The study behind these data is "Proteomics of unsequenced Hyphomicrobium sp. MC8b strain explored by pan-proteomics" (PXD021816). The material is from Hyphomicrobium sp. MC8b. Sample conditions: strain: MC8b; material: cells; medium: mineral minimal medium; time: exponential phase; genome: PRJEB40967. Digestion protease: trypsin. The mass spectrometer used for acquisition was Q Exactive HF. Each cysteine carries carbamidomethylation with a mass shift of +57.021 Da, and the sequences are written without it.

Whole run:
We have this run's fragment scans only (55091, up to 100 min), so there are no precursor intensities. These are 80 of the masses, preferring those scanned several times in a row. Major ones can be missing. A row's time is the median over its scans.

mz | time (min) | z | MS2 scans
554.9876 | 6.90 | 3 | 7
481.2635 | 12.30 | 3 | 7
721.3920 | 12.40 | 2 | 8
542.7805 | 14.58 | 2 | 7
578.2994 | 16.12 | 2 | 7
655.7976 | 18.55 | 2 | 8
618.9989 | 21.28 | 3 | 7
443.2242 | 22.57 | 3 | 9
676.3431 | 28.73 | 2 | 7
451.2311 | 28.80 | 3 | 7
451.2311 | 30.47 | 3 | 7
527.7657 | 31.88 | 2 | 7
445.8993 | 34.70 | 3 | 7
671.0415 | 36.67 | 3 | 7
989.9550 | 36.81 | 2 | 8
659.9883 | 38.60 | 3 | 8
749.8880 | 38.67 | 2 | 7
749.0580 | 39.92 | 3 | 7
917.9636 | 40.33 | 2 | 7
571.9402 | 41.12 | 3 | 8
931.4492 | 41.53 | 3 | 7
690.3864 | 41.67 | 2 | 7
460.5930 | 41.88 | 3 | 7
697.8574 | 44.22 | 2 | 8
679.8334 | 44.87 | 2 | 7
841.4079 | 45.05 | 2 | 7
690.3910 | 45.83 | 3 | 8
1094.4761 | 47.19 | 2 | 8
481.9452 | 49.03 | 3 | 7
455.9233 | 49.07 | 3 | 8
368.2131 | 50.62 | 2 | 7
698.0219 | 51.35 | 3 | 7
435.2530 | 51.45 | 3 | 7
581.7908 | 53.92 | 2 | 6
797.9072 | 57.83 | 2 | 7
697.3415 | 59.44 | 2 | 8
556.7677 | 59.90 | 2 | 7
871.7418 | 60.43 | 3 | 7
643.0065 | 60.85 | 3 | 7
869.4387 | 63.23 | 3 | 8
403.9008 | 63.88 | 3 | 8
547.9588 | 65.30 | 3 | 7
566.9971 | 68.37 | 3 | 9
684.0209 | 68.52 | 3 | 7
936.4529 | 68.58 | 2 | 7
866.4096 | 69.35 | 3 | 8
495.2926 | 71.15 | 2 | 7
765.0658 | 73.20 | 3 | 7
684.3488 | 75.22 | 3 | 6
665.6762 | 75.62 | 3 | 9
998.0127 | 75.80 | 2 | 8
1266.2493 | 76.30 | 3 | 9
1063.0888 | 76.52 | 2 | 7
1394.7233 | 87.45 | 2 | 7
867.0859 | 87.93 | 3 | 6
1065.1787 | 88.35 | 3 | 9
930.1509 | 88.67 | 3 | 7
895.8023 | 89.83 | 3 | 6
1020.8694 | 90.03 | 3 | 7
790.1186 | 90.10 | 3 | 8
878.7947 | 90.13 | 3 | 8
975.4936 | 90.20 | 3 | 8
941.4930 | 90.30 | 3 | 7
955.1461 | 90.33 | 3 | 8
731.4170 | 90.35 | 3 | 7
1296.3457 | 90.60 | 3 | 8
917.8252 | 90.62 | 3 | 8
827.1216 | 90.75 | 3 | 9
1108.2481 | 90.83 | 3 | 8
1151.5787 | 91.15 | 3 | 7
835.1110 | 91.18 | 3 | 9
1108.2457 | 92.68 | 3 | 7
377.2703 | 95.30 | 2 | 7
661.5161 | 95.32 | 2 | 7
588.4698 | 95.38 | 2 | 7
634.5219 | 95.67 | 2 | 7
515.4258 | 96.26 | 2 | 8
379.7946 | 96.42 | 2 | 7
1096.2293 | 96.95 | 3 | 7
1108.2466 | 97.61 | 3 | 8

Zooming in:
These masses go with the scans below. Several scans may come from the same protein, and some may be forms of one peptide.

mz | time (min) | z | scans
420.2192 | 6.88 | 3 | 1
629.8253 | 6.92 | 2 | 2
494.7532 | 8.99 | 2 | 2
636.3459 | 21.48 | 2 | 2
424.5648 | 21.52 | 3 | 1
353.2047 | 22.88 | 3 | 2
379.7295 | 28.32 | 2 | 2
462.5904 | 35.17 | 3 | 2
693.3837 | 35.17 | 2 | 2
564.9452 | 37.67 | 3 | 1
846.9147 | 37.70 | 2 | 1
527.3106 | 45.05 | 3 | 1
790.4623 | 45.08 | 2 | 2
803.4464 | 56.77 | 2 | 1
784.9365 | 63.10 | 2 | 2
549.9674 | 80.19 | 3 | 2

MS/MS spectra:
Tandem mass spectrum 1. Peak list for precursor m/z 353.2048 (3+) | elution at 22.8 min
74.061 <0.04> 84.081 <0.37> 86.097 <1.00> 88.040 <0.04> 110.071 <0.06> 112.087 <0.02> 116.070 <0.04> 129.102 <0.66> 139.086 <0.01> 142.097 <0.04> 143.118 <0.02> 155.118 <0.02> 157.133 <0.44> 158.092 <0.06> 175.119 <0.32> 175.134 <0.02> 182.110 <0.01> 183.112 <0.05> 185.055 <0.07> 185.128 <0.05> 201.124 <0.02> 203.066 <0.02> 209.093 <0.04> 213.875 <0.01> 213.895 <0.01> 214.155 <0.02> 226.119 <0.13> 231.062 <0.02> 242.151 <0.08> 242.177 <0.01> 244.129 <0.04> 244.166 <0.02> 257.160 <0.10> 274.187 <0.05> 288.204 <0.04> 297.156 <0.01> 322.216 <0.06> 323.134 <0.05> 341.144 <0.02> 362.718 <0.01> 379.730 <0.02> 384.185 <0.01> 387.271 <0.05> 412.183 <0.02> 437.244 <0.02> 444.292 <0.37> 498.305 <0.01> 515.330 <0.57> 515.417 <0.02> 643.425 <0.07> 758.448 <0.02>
Annotation: imm. L/I (86.097) | y1-H2O (129.102) | a2 (157.133) | imm. K-NH3 (84.081) | y5 (643.425) | y5²⁺ (322.216) | b2 (185.128) | y1²⁺ (74.061) | imm. D (88.040) | y6 (758.448) | y6²⁺ (379.730) | imm. R-NH3 (112.087) | y7²⁺ (437.244)
First choice: ALDDVRQLK
Confidence: 0.90

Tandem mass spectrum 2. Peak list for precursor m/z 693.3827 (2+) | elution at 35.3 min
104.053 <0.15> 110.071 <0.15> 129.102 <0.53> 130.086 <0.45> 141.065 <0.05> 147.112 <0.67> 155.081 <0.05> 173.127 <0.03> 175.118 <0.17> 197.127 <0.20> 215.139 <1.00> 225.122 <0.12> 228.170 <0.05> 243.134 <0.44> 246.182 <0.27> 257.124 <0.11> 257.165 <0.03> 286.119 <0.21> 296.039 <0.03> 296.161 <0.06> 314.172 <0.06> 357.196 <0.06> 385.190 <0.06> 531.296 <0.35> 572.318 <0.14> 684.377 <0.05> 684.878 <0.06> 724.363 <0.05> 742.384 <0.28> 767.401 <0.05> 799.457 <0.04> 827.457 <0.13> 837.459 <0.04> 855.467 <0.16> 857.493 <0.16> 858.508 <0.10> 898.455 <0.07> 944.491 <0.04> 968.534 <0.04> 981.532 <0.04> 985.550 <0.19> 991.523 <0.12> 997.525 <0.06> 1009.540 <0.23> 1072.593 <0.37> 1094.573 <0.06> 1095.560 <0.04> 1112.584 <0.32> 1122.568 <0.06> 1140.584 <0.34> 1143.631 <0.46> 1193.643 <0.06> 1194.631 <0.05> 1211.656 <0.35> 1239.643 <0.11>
Annotation: a2 (215.139) | y1 (147.112) | y1-H2O (129.102) | y11 (1143.631) | y1-NH3 (130.086) | b2 (243.134) | y10 (1072.593) | a12 (1211.656) | y5 (531.296) | b11 (1140.584) | a11 (1112.584) | b7 (742.384) | y2 (246.182) | b10 (1009.540) | int. PGM (286.119) | y9 (985.550) | b8 (855.467) | y8 (857.493) | imm. M (104.053) | y11²⁺ (572.318) | b2-H2O (225.122) | b10-H2O (991.523) | b12 (1239.643) | b3 (314.172) | b3-H2O (296.161) | p-H2O²⁺+i (684.878) | b11-H2O (1122.568) | int. PGMV (385.190) | int. PG (155.081) | y2-H2O (228.170) | p-H2O²⁺ (684.377) | y9-NH3 (968.534) | b8-H2O (837.459)
First choice: ELASQGRIPGMVK
Confidence: 0.99

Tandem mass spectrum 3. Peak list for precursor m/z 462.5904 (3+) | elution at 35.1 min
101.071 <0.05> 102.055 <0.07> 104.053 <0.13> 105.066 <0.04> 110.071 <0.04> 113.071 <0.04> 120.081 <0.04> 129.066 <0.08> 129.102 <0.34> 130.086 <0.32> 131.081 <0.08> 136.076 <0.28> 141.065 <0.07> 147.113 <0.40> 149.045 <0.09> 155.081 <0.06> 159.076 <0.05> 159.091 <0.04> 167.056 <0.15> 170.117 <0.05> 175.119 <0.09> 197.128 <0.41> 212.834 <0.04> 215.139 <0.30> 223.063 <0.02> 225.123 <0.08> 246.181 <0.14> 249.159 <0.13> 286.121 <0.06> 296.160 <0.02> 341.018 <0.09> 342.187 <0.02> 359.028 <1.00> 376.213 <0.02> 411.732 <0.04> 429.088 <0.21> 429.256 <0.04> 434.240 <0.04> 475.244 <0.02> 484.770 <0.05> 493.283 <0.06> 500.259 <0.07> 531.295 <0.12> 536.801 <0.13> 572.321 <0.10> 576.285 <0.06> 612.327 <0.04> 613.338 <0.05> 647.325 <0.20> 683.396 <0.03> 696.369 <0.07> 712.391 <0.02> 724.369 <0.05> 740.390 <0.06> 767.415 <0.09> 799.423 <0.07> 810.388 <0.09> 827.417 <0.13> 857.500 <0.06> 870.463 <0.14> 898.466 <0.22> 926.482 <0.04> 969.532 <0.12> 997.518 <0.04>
The same neutral mass as scan 2, in a different charge state and at about the same time. The peaks in common include that scan's y1, y2, y5, y8 and y11²⁺.
Annotation: y1 (147.113) | y1-H2O (129.102) | y1-NH3 (130.086) | a2 (215.139) | y2 (246.181) | y10²⁺ (536.801) | imm. M (104.053) | y5 (531.295) | y11²⁺ (572.321) | b2-H2O (225.123) | a1 (102.055) | y8 (857.500) | int. PGM (286.121) | y9²⁺ (493.283) | imm. Q (101.071) | b7-H2O (724.369) | y9-NH3²⁺ (484.770) | y8²⁺ (429.256) | y4 (434.240) | b3-H2O (296.160) | int. QGR (342.187)
First choice: ELASQGRIPGMVK
Confidence: 0.99

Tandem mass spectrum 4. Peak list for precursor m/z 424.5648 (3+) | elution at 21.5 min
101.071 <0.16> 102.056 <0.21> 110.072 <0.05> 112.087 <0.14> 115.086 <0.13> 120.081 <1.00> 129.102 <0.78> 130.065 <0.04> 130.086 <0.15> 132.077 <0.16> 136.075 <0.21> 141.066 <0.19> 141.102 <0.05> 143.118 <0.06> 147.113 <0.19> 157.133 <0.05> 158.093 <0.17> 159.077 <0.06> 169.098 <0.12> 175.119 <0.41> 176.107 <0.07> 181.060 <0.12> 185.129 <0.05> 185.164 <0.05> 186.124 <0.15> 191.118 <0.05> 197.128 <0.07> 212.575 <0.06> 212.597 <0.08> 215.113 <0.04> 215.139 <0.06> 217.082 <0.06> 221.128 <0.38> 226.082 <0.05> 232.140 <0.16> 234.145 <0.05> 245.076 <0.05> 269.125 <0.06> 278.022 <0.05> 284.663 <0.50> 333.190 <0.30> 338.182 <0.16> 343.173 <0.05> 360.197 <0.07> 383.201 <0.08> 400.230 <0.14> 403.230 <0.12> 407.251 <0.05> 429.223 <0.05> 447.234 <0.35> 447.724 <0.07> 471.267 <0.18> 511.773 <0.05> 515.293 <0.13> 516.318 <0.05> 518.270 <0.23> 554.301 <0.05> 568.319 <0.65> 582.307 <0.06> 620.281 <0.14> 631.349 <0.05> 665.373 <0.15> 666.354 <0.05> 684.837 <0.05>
Annotation: y1 (175.119) | y4 (447.234) | y5 (518.270) | imm. E (102.056) | y1-NH3 (158.093) | y2 (232.140) | b3-H2O (338.182) | imm. Q (101.071) | imm. R-NH3 (112.087) | y9²⁺ (515.293) | y3 (360.197) | b9-H2O²⁺ (511.773) | y6 (631.349) | b2-NH3 (226.082) | y4-H2O (429.223) | y3-NH3 (343.173) | a2 (215.113)
First choice: NQLRELASQGR
Confidence: 0.99

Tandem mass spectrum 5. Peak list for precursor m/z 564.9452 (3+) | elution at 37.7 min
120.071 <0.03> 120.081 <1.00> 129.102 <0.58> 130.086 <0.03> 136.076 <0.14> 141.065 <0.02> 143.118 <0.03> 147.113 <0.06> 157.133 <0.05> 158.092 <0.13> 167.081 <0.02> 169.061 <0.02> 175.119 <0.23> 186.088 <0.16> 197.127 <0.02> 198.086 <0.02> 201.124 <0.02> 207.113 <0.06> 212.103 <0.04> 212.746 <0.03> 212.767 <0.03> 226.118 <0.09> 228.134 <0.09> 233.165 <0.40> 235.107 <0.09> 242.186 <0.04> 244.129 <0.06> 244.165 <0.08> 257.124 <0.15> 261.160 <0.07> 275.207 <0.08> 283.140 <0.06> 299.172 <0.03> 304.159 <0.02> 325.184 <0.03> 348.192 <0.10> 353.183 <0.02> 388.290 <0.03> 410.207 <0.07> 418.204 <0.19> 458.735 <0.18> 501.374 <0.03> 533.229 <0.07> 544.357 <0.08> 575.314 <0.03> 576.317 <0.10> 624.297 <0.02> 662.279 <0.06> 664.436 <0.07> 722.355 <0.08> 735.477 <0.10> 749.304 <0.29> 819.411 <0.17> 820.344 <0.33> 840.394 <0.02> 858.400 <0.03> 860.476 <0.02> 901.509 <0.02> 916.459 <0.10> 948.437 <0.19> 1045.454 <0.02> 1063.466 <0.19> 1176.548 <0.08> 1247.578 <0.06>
Annotation: imm. F (120.081) | a2 (233.165) | y7 (820.344) | y6 (749.304) | y1 (175.119) | y9 (1063.466) | y3 (418.204) | y8 (948.437) | int. NA (186.088) | int. NAA (257.124) | y1-NH3 (158.092) | int. LN (228.134) | y10 (1176.548) | y4 (533.229) | b2 (261.160) | y5 (662.279) | int. DK (244.129) | y11 (1247.578) | int. LNA (299.172) | y9-H2O (1045.454) | y11²⁺ (624.297) | y2 (304.159)
First choice: FLNAALDKASEDNER
Confidence: 0.99

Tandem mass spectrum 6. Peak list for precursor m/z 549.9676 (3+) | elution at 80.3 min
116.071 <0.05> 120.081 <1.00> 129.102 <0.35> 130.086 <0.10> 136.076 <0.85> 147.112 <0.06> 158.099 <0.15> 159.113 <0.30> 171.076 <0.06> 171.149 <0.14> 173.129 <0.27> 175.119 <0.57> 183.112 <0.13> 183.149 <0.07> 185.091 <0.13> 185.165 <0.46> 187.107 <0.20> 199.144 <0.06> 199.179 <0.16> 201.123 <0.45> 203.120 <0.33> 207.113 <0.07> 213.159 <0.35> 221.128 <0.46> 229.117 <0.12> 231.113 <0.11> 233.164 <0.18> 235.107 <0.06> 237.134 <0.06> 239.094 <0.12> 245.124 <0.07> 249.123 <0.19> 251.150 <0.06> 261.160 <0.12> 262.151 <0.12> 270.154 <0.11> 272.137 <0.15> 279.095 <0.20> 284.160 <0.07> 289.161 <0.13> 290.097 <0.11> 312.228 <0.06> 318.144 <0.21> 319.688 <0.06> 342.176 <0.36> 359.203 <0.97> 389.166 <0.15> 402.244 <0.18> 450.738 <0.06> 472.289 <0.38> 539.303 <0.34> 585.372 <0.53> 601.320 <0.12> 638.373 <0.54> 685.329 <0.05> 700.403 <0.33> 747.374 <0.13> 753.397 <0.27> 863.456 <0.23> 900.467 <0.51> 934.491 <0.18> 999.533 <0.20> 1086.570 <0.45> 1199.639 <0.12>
Annotation: imm. F (120.081) | y1 (175.119) | y5 (638.373) | y7 (900.467) | y9 (1086.570) | b2 (201.123) | y4 (539.303) | a2 (173.129) | y6 (753.397) | y8 (999.533) | y3 (402.244) | y2-NH3 (272.137) | b2-H2O (183.112) | y2 (289.161) | y10 (1199.639) | y4²⁺ (270.154) | b3-H2O (284.160) | y5²⁺ (319.688) | y7²⁺ (450.738)
First choice: ISTFLSVFDVHINR
Confidence: 0.99

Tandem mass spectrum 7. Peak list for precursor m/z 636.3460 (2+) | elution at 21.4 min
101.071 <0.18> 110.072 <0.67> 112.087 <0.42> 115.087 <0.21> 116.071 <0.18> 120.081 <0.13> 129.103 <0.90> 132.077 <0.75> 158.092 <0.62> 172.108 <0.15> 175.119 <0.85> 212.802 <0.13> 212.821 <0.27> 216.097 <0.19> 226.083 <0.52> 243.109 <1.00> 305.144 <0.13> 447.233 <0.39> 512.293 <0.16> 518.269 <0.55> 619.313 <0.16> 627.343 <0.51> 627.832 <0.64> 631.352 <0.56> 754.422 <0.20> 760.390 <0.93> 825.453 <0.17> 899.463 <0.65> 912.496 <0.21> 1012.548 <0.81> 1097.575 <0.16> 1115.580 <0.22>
The same neutral mass as scan 4, at another charge and at about the same time. Shared peaks include scan 4's y1, y4, y5 and y6.
Annotation: b2 (243.109) | y7 (760.390) | y1 (175.119) | y9-NH3 (1012.548) | y8-NH3 (899.463) | p-NH3²⁺ (627.832) | y1-NH3 (158.092) | y6 (631.352) | y5 (518.269) | b2-NH3 (226.083) | p-H2O²⁺ (627.343) | imm. R-NH3 (112.087) | y4 (447.233) | b8 (912.496) | b6 (754.422) | int. SQ (216.097) | imm. Q (101.071) | b7 (825.453) | b10 (1097.575) | b4 (512.293)
First choice: NQLRELASQGR
Confidence: 0.99

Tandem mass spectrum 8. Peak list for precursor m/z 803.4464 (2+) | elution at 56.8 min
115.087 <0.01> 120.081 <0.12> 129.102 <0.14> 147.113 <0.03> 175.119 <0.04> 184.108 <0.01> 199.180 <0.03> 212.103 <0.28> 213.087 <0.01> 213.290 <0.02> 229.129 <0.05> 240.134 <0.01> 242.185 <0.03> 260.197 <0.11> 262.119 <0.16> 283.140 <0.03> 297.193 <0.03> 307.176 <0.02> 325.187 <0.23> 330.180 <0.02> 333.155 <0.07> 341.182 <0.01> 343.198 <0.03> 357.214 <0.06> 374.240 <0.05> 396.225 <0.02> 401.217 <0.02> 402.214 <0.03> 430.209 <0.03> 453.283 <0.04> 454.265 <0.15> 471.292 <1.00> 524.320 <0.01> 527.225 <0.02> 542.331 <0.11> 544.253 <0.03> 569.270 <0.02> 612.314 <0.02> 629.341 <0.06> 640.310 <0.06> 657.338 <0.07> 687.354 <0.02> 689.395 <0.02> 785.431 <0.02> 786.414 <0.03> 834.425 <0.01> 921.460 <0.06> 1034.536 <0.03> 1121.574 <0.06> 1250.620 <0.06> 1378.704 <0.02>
Annotation: -
First choice: no confident match
A peptide near this m/z would explain some peaks: ILKESLSFFEVHR, 2+, precursor 802.94. Ions: y1 (175.119) | y5 (687.354) | y6 (834.425) | y7 (921.460) | y8 (1034.536) | y9 (1121.574) | y10 (1250.620) | y11 (1378.704)

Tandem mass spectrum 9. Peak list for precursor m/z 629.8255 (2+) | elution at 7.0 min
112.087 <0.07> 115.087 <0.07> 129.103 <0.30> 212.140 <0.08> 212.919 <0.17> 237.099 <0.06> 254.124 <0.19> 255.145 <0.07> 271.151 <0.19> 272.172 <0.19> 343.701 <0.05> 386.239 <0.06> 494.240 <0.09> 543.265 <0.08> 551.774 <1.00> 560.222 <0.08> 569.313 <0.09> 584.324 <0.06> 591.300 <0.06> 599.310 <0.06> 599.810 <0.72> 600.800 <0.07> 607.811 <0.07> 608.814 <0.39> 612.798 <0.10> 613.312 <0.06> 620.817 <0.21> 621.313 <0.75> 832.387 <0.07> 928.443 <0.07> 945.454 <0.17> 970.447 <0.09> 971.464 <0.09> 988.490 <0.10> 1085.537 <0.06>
Annotation: p-NH3²⁺ (621.313) | p-H2O²⁺ (620.817) | y2 (272.172) | b2 (271.151) | b2-NH3 (254.124) | y8 (988.490) | b8²⁺ (494.240) | y5-NH3 (569.313) | y8-NH3 (971.464) | b8-NH3 (970.447) | b4 (560.222) | imm. R-NH3 (112.087) | y2-NH3 (255.145)
First choice: NRCEITGRPR
Confidence: 0.90

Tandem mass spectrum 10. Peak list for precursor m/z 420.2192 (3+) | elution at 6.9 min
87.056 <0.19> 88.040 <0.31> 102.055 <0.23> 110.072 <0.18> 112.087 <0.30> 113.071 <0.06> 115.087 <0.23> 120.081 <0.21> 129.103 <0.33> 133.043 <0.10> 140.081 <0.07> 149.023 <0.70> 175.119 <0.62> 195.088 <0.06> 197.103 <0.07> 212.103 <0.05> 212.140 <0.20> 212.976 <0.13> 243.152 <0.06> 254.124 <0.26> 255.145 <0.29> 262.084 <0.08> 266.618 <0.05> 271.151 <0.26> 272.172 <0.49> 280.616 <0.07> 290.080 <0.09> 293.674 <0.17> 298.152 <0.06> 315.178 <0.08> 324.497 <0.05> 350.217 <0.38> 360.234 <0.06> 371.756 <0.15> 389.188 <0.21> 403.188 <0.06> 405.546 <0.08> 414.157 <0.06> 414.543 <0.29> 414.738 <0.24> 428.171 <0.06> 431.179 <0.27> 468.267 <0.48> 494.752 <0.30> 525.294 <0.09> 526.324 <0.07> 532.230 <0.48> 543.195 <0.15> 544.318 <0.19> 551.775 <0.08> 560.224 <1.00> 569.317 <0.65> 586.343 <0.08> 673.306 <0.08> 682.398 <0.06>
The same neutral mass as scan 9, at another charge and at about the same time. The peaks in common include that scan's b2, b4 and y2.
Annotation: b4 (560.224) | y5-NH3 (569.317) | y1 (175.119) | y2 (272.172) | a4 (532.230) | y4-NH3 (468.267) | y6²⁺ (350.217) | imm. R-NH3 (112.087) | y8²⁺ (494.752) | p-NH3³⁺ (414.543) | y2-NH3 (255.145) | b3 (431.179) | b2-NH3 (254.124) | b2 (271.151) | y7²⁺ (414.738) | imm. E (102.055) | a1 (87.056) | y5²⁺ (293.674) | b4-NH3 (543.195) | imm. C(cam) (133.043) | int. CE (290.080) | int. TGR (315.178) | b5 (673.306) | y5 (586.343) | int. CE-CO (262.084) | b4²⁺ (280.616) | y4²⁺ (243.152) | b3-NH3 (414.157) | a3 (403.188) | y6-NH3 (682.398)
First choice: NRCEITGRPR
Confidence: 0.99

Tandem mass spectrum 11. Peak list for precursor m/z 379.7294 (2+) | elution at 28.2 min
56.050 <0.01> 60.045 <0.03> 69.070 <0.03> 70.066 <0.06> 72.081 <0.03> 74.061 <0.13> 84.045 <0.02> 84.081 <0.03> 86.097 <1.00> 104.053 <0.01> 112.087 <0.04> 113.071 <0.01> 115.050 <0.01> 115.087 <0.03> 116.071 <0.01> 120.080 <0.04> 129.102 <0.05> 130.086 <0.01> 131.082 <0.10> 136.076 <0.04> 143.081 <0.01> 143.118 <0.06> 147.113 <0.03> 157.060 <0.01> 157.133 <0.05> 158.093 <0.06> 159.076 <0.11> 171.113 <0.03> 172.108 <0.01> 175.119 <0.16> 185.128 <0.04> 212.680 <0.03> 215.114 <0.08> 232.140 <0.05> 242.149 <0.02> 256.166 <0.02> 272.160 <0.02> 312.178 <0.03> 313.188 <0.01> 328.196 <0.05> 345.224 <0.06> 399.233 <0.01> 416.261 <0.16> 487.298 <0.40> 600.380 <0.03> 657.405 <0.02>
Annotation: imm. L/I (86.097) | y5 (487.298) | y4 (416.261) | y1 (175.119) | a1 (74.061) | b2 (159.076) | a2 (131.082) | y2-NH3 (215.114) | y1-NH3 (158.093) | int. GI-CO (143.118) | y3 (345.224) | y2 (232.140) | int. IA-CO (157.133) | y3-NH3 (328.196) | int. IA (185.128) | imm. R-NH3 (112.087) | int. GI (171.113) | int. AA-CO (115.087) | y6 (600.380) | int. IAA (256.166) | y7 (657.405) | b3 (272.160) | int. GIA (242.149) | int. GIAA (313.188) | int. AA (143.081) | y4-NH3 (399.233)
First choice: TGIAAIGR
Confidence: 0.99

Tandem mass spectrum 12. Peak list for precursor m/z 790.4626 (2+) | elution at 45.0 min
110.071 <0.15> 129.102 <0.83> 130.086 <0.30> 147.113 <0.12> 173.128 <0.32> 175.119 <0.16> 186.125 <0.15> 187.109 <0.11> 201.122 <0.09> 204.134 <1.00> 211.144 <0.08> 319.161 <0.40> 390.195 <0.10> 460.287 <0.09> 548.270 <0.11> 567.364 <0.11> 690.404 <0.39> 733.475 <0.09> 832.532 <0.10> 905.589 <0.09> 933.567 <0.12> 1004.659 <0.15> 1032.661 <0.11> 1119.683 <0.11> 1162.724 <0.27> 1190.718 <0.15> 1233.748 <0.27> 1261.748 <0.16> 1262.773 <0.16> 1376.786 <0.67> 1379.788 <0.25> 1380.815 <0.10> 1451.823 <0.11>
Annotation: y2 (204.134) | y1-H2O (129.102) | b14 (1376.786) | y3 (319.161) | y14²⁺ (690.404) | a2 (173.128) | y1-NH3 (130.086) | a12 (1162.724) | y14 (1379.788) | b13 (1261.748) | a10 (1004.659) | b12 (1190.718) | y2-H2O (186.125) | y1 (147.113) | y6 (548.270) | b5 (567.364) | b10 (1032.661) | y2-NH3 (187.109) | b11 (1119.683) | y4 (390.195) | b2 (201.122) | int. PL (211.144)
First choice: VTPLRPGLVVSAADGK
Confidence: 0.99

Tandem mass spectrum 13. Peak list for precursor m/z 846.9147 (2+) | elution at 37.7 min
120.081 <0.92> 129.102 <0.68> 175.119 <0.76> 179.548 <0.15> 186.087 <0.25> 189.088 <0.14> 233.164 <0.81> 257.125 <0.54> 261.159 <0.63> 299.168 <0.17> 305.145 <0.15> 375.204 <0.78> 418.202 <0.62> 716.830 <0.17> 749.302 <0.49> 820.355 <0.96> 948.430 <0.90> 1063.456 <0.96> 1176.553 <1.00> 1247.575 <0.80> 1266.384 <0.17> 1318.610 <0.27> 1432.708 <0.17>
The same neutral mass as scan 5, at another charge and at about the same time. Recurring here: scan 5's y1, y3, y6, y7, y8, y9, y10 and y11.
Annotation: y10 (1176.553) | y9 (1063.456) | y7 (820.355) | imm. F (120.081) | y8 (948.430) | a2 (233.164) | y11 (1247.575) | b3 (375.204) | y1 (175.119) | b2 (261.159) | y3 (418.202) | int. NAA (257.125) | y6 (749.302) | y12 (1318.610) | int. NA (186.087) | y13²⁺ (716.830) | int. LNA (299.168)
First choice: FLNAALDKASEDNER
Confidence: 0.99

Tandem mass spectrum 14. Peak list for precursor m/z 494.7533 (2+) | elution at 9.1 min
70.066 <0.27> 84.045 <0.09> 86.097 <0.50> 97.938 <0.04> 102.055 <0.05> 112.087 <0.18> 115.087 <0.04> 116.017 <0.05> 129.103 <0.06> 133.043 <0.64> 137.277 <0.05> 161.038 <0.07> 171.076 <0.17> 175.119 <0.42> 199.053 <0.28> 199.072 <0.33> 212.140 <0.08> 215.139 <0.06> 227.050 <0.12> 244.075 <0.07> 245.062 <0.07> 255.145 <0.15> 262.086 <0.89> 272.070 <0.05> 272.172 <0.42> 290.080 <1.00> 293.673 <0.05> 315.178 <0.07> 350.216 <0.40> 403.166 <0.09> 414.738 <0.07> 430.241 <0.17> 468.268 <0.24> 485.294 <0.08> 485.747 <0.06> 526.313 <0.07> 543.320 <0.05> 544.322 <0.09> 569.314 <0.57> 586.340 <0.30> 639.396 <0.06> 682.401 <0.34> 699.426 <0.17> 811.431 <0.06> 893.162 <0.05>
Relative to scan 10, this peptide measures about 270.14 Da lighter. The peaks in common include that scan's y1, y2, y5, y5²⁺, y6²⁺ and y7²⁺. Moved by the same mass: scan 10's b4 to 290.080 (b2 here), b5 to 403.166 (b3 here).
Annotation: b2 (290.080) | a2 (262.086) | a1 (133.043) | y5-NH3 (569.314) | imm. L/I (86.097) | y2 (272.172) | y1 (175.119) | y6²⁺ (350.216) | y6-NH3 (682.401) | y5 (586.340) | imm. P (70.066) | y4-NH3 (468.268) | imm. R-NH3 (112.087) | y6 (699.426) | y2-NH3 (255.145) | imm. E-H2O (84.045) | b3 (403.166) | y4 (485.294) | y7²⁺ (414.738) | int. TGR (315.178) | p-H2O²⁺ (485.747) | int. IT (215.139) | b2-H2O (272.070) | y5²⁺ (293.673) | imm. E (102.055)
First choice: CEITGRPR
Confidence: 0.99

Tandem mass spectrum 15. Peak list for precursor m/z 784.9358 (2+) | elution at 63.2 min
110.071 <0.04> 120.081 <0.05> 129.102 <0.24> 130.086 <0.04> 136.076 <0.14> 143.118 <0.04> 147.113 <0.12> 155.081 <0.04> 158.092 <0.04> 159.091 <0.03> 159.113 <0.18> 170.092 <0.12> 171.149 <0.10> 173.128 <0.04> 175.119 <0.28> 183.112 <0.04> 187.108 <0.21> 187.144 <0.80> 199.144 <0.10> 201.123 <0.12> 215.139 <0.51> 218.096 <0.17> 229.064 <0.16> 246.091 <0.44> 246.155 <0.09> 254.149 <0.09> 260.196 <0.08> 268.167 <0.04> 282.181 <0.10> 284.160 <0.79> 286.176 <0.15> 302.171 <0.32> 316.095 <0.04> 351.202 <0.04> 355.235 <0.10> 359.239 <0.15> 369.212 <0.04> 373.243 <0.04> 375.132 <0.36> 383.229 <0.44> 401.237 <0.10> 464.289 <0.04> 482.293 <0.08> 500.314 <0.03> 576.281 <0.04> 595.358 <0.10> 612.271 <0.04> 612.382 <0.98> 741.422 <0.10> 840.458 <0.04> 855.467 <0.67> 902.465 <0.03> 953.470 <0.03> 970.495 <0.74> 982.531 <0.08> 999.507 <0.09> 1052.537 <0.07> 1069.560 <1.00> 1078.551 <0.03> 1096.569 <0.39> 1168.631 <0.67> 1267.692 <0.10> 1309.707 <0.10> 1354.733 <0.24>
Annotation: y10 (1069.560) | y6 (612.382) | a2 (187.144) | b3-H2O (284.160) | y9 (970.495) | y8 (855.467) | y11 (1168.631) | b2 (215.139) | b4-H2O (383.229) | b3 (302.171) | y1 (175.119) | y13 (1354.733) | int. SV (187.108) | int. SV-CO (159.113) | int. SVV (286.176) | y3 (359.239) | int. LS (201.123) | y6-NH3 (595.358) | y7 (741.422) | b4 (401.237) | int. VV-CO (171.149) | y12 (1267.692) | int. VV (199.144) | int. PGV (254.149) | y2 (246.155) | b5-H2O (482.293) | y10-NH3 (1052.537) | a4 (373.243) | y1-NH3 (158.092) | int. PG (155.081) | int. LS-CO (173.128) | int. LS-H2O (183.112) | int. SVV-H2O (268.167) | y9-NH3 (953.470)
First choice: TLSVVVDNEPGVLAR
Confidence: 0.99

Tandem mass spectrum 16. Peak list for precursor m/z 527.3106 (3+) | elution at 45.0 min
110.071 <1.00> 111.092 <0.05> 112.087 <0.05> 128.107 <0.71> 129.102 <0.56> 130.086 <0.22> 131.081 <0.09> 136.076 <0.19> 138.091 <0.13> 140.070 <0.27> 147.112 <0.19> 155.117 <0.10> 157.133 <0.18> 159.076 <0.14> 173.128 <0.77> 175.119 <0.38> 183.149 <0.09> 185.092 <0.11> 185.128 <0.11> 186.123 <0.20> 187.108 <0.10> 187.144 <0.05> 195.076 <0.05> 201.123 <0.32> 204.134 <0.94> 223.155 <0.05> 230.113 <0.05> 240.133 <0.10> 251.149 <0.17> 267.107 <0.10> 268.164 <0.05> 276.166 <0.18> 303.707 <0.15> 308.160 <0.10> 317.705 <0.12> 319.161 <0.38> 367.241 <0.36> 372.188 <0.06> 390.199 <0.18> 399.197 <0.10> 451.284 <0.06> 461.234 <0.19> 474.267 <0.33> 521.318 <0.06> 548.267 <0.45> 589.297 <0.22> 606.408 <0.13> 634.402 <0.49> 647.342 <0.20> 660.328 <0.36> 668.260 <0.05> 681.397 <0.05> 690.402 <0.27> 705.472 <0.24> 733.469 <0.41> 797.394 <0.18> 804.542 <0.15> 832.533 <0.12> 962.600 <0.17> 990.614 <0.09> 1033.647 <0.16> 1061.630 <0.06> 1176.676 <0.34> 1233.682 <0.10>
Same neutral mass as scan 12, at another charge and at about the same time. Shared peaks include that scan's b2, y1, y2, y3, y4, y6 and y14²⁺.
Annotation: y2 (204.134) | a2 (173.128) | y1-H2O (129.102) | int. PLRPGL (634.402) | y6 (548.267) | y3 (319.161) | b2 (201.123) | y14²⁺ (690.402) | y1-NH3 (130.086) | y2-H2O (186.123) | y7 (647.342) | y1 (147.112) | y5 (461.234) | y4 (390.199) | y2-NH3 (187.108) | y4-H2O (372.188) | int. PLRPG (521.318) | int. PGL (268.164) | imm. R-NH3 (112.087) | int. SAA (230.113) | y14-H2O²⁺ (681.397)
First choice: VTPLRPGLVVSAADGK
Confidence: 0.99

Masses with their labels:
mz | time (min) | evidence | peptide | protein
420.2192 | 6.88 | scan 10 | NRCEITGRPR | rpsN
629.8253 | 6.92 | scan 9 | NRCEITGRPR | rpsN
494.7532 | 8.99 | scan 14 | CEITGRPR | rpsN
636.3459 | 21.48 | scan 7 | NQLRELASQGR | rpsN
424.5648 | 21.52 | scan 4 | NQLRELASQGR | rpsN
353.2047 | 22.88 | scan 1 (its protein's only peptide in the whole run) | ALDDVRQLK | Cyclophilin TM1367-like domain-containing protein (A0A1I7NWS3) (rests on one peptide)
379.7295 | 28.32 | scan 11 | TGIAAIGR | Acetolactate synthase small subunit (A0A1I7N3U0)
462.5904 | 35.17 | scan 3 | ELASQGRIPGMVK | rpsN
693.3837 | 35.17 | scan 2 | ELASQGRIPGMVK | rpsN
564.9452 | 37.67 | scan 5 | FLNAALDKASEDNER | psd
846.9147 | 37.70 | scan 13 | FLNAALDKASEDNER | psd
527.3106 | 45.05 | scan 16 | VTPLRPGLVVSAADGK | psd
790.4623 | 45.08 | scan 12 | VTPLRPGLVVSAADGK | psd
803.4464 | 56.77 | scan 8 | unassigned | -
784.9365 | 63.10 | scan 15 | TLSVVVDNEPGVLAR | Acetolactate synthase small subunit (A0A1I7N3U0)
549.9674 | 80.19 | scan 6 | ISTFLSVFDVHINR | psd

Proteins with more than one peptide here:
- Scans 2, 3, 4, 7, 9, 10 and 14: 4 peptides of Small ribosomal subunit protein uS14 (rpsN, A0A1I7NCR7, Hyphomicrobium facile). These scans cover residues 62-71 and 82-98 of its 101 residues.
- Scans 5, 6, 12, 13 and 16: 3 peptides of Phosphatidylserine decarboxylase proenzyme (psd, A0A1I7NQ19, Hyphomicrobium facile). These scans cover residues 64-79, 102-115 and 132-146 of its 237 residues.
- Scans 11 and 15: 2 peptides of Acetolactate synthase small subunit (SAMN04488557_1227, A0A1I7N3U0, Hyphomicrobium facile). These scans cover residues 23-37 and 170-177 of its 181 residues.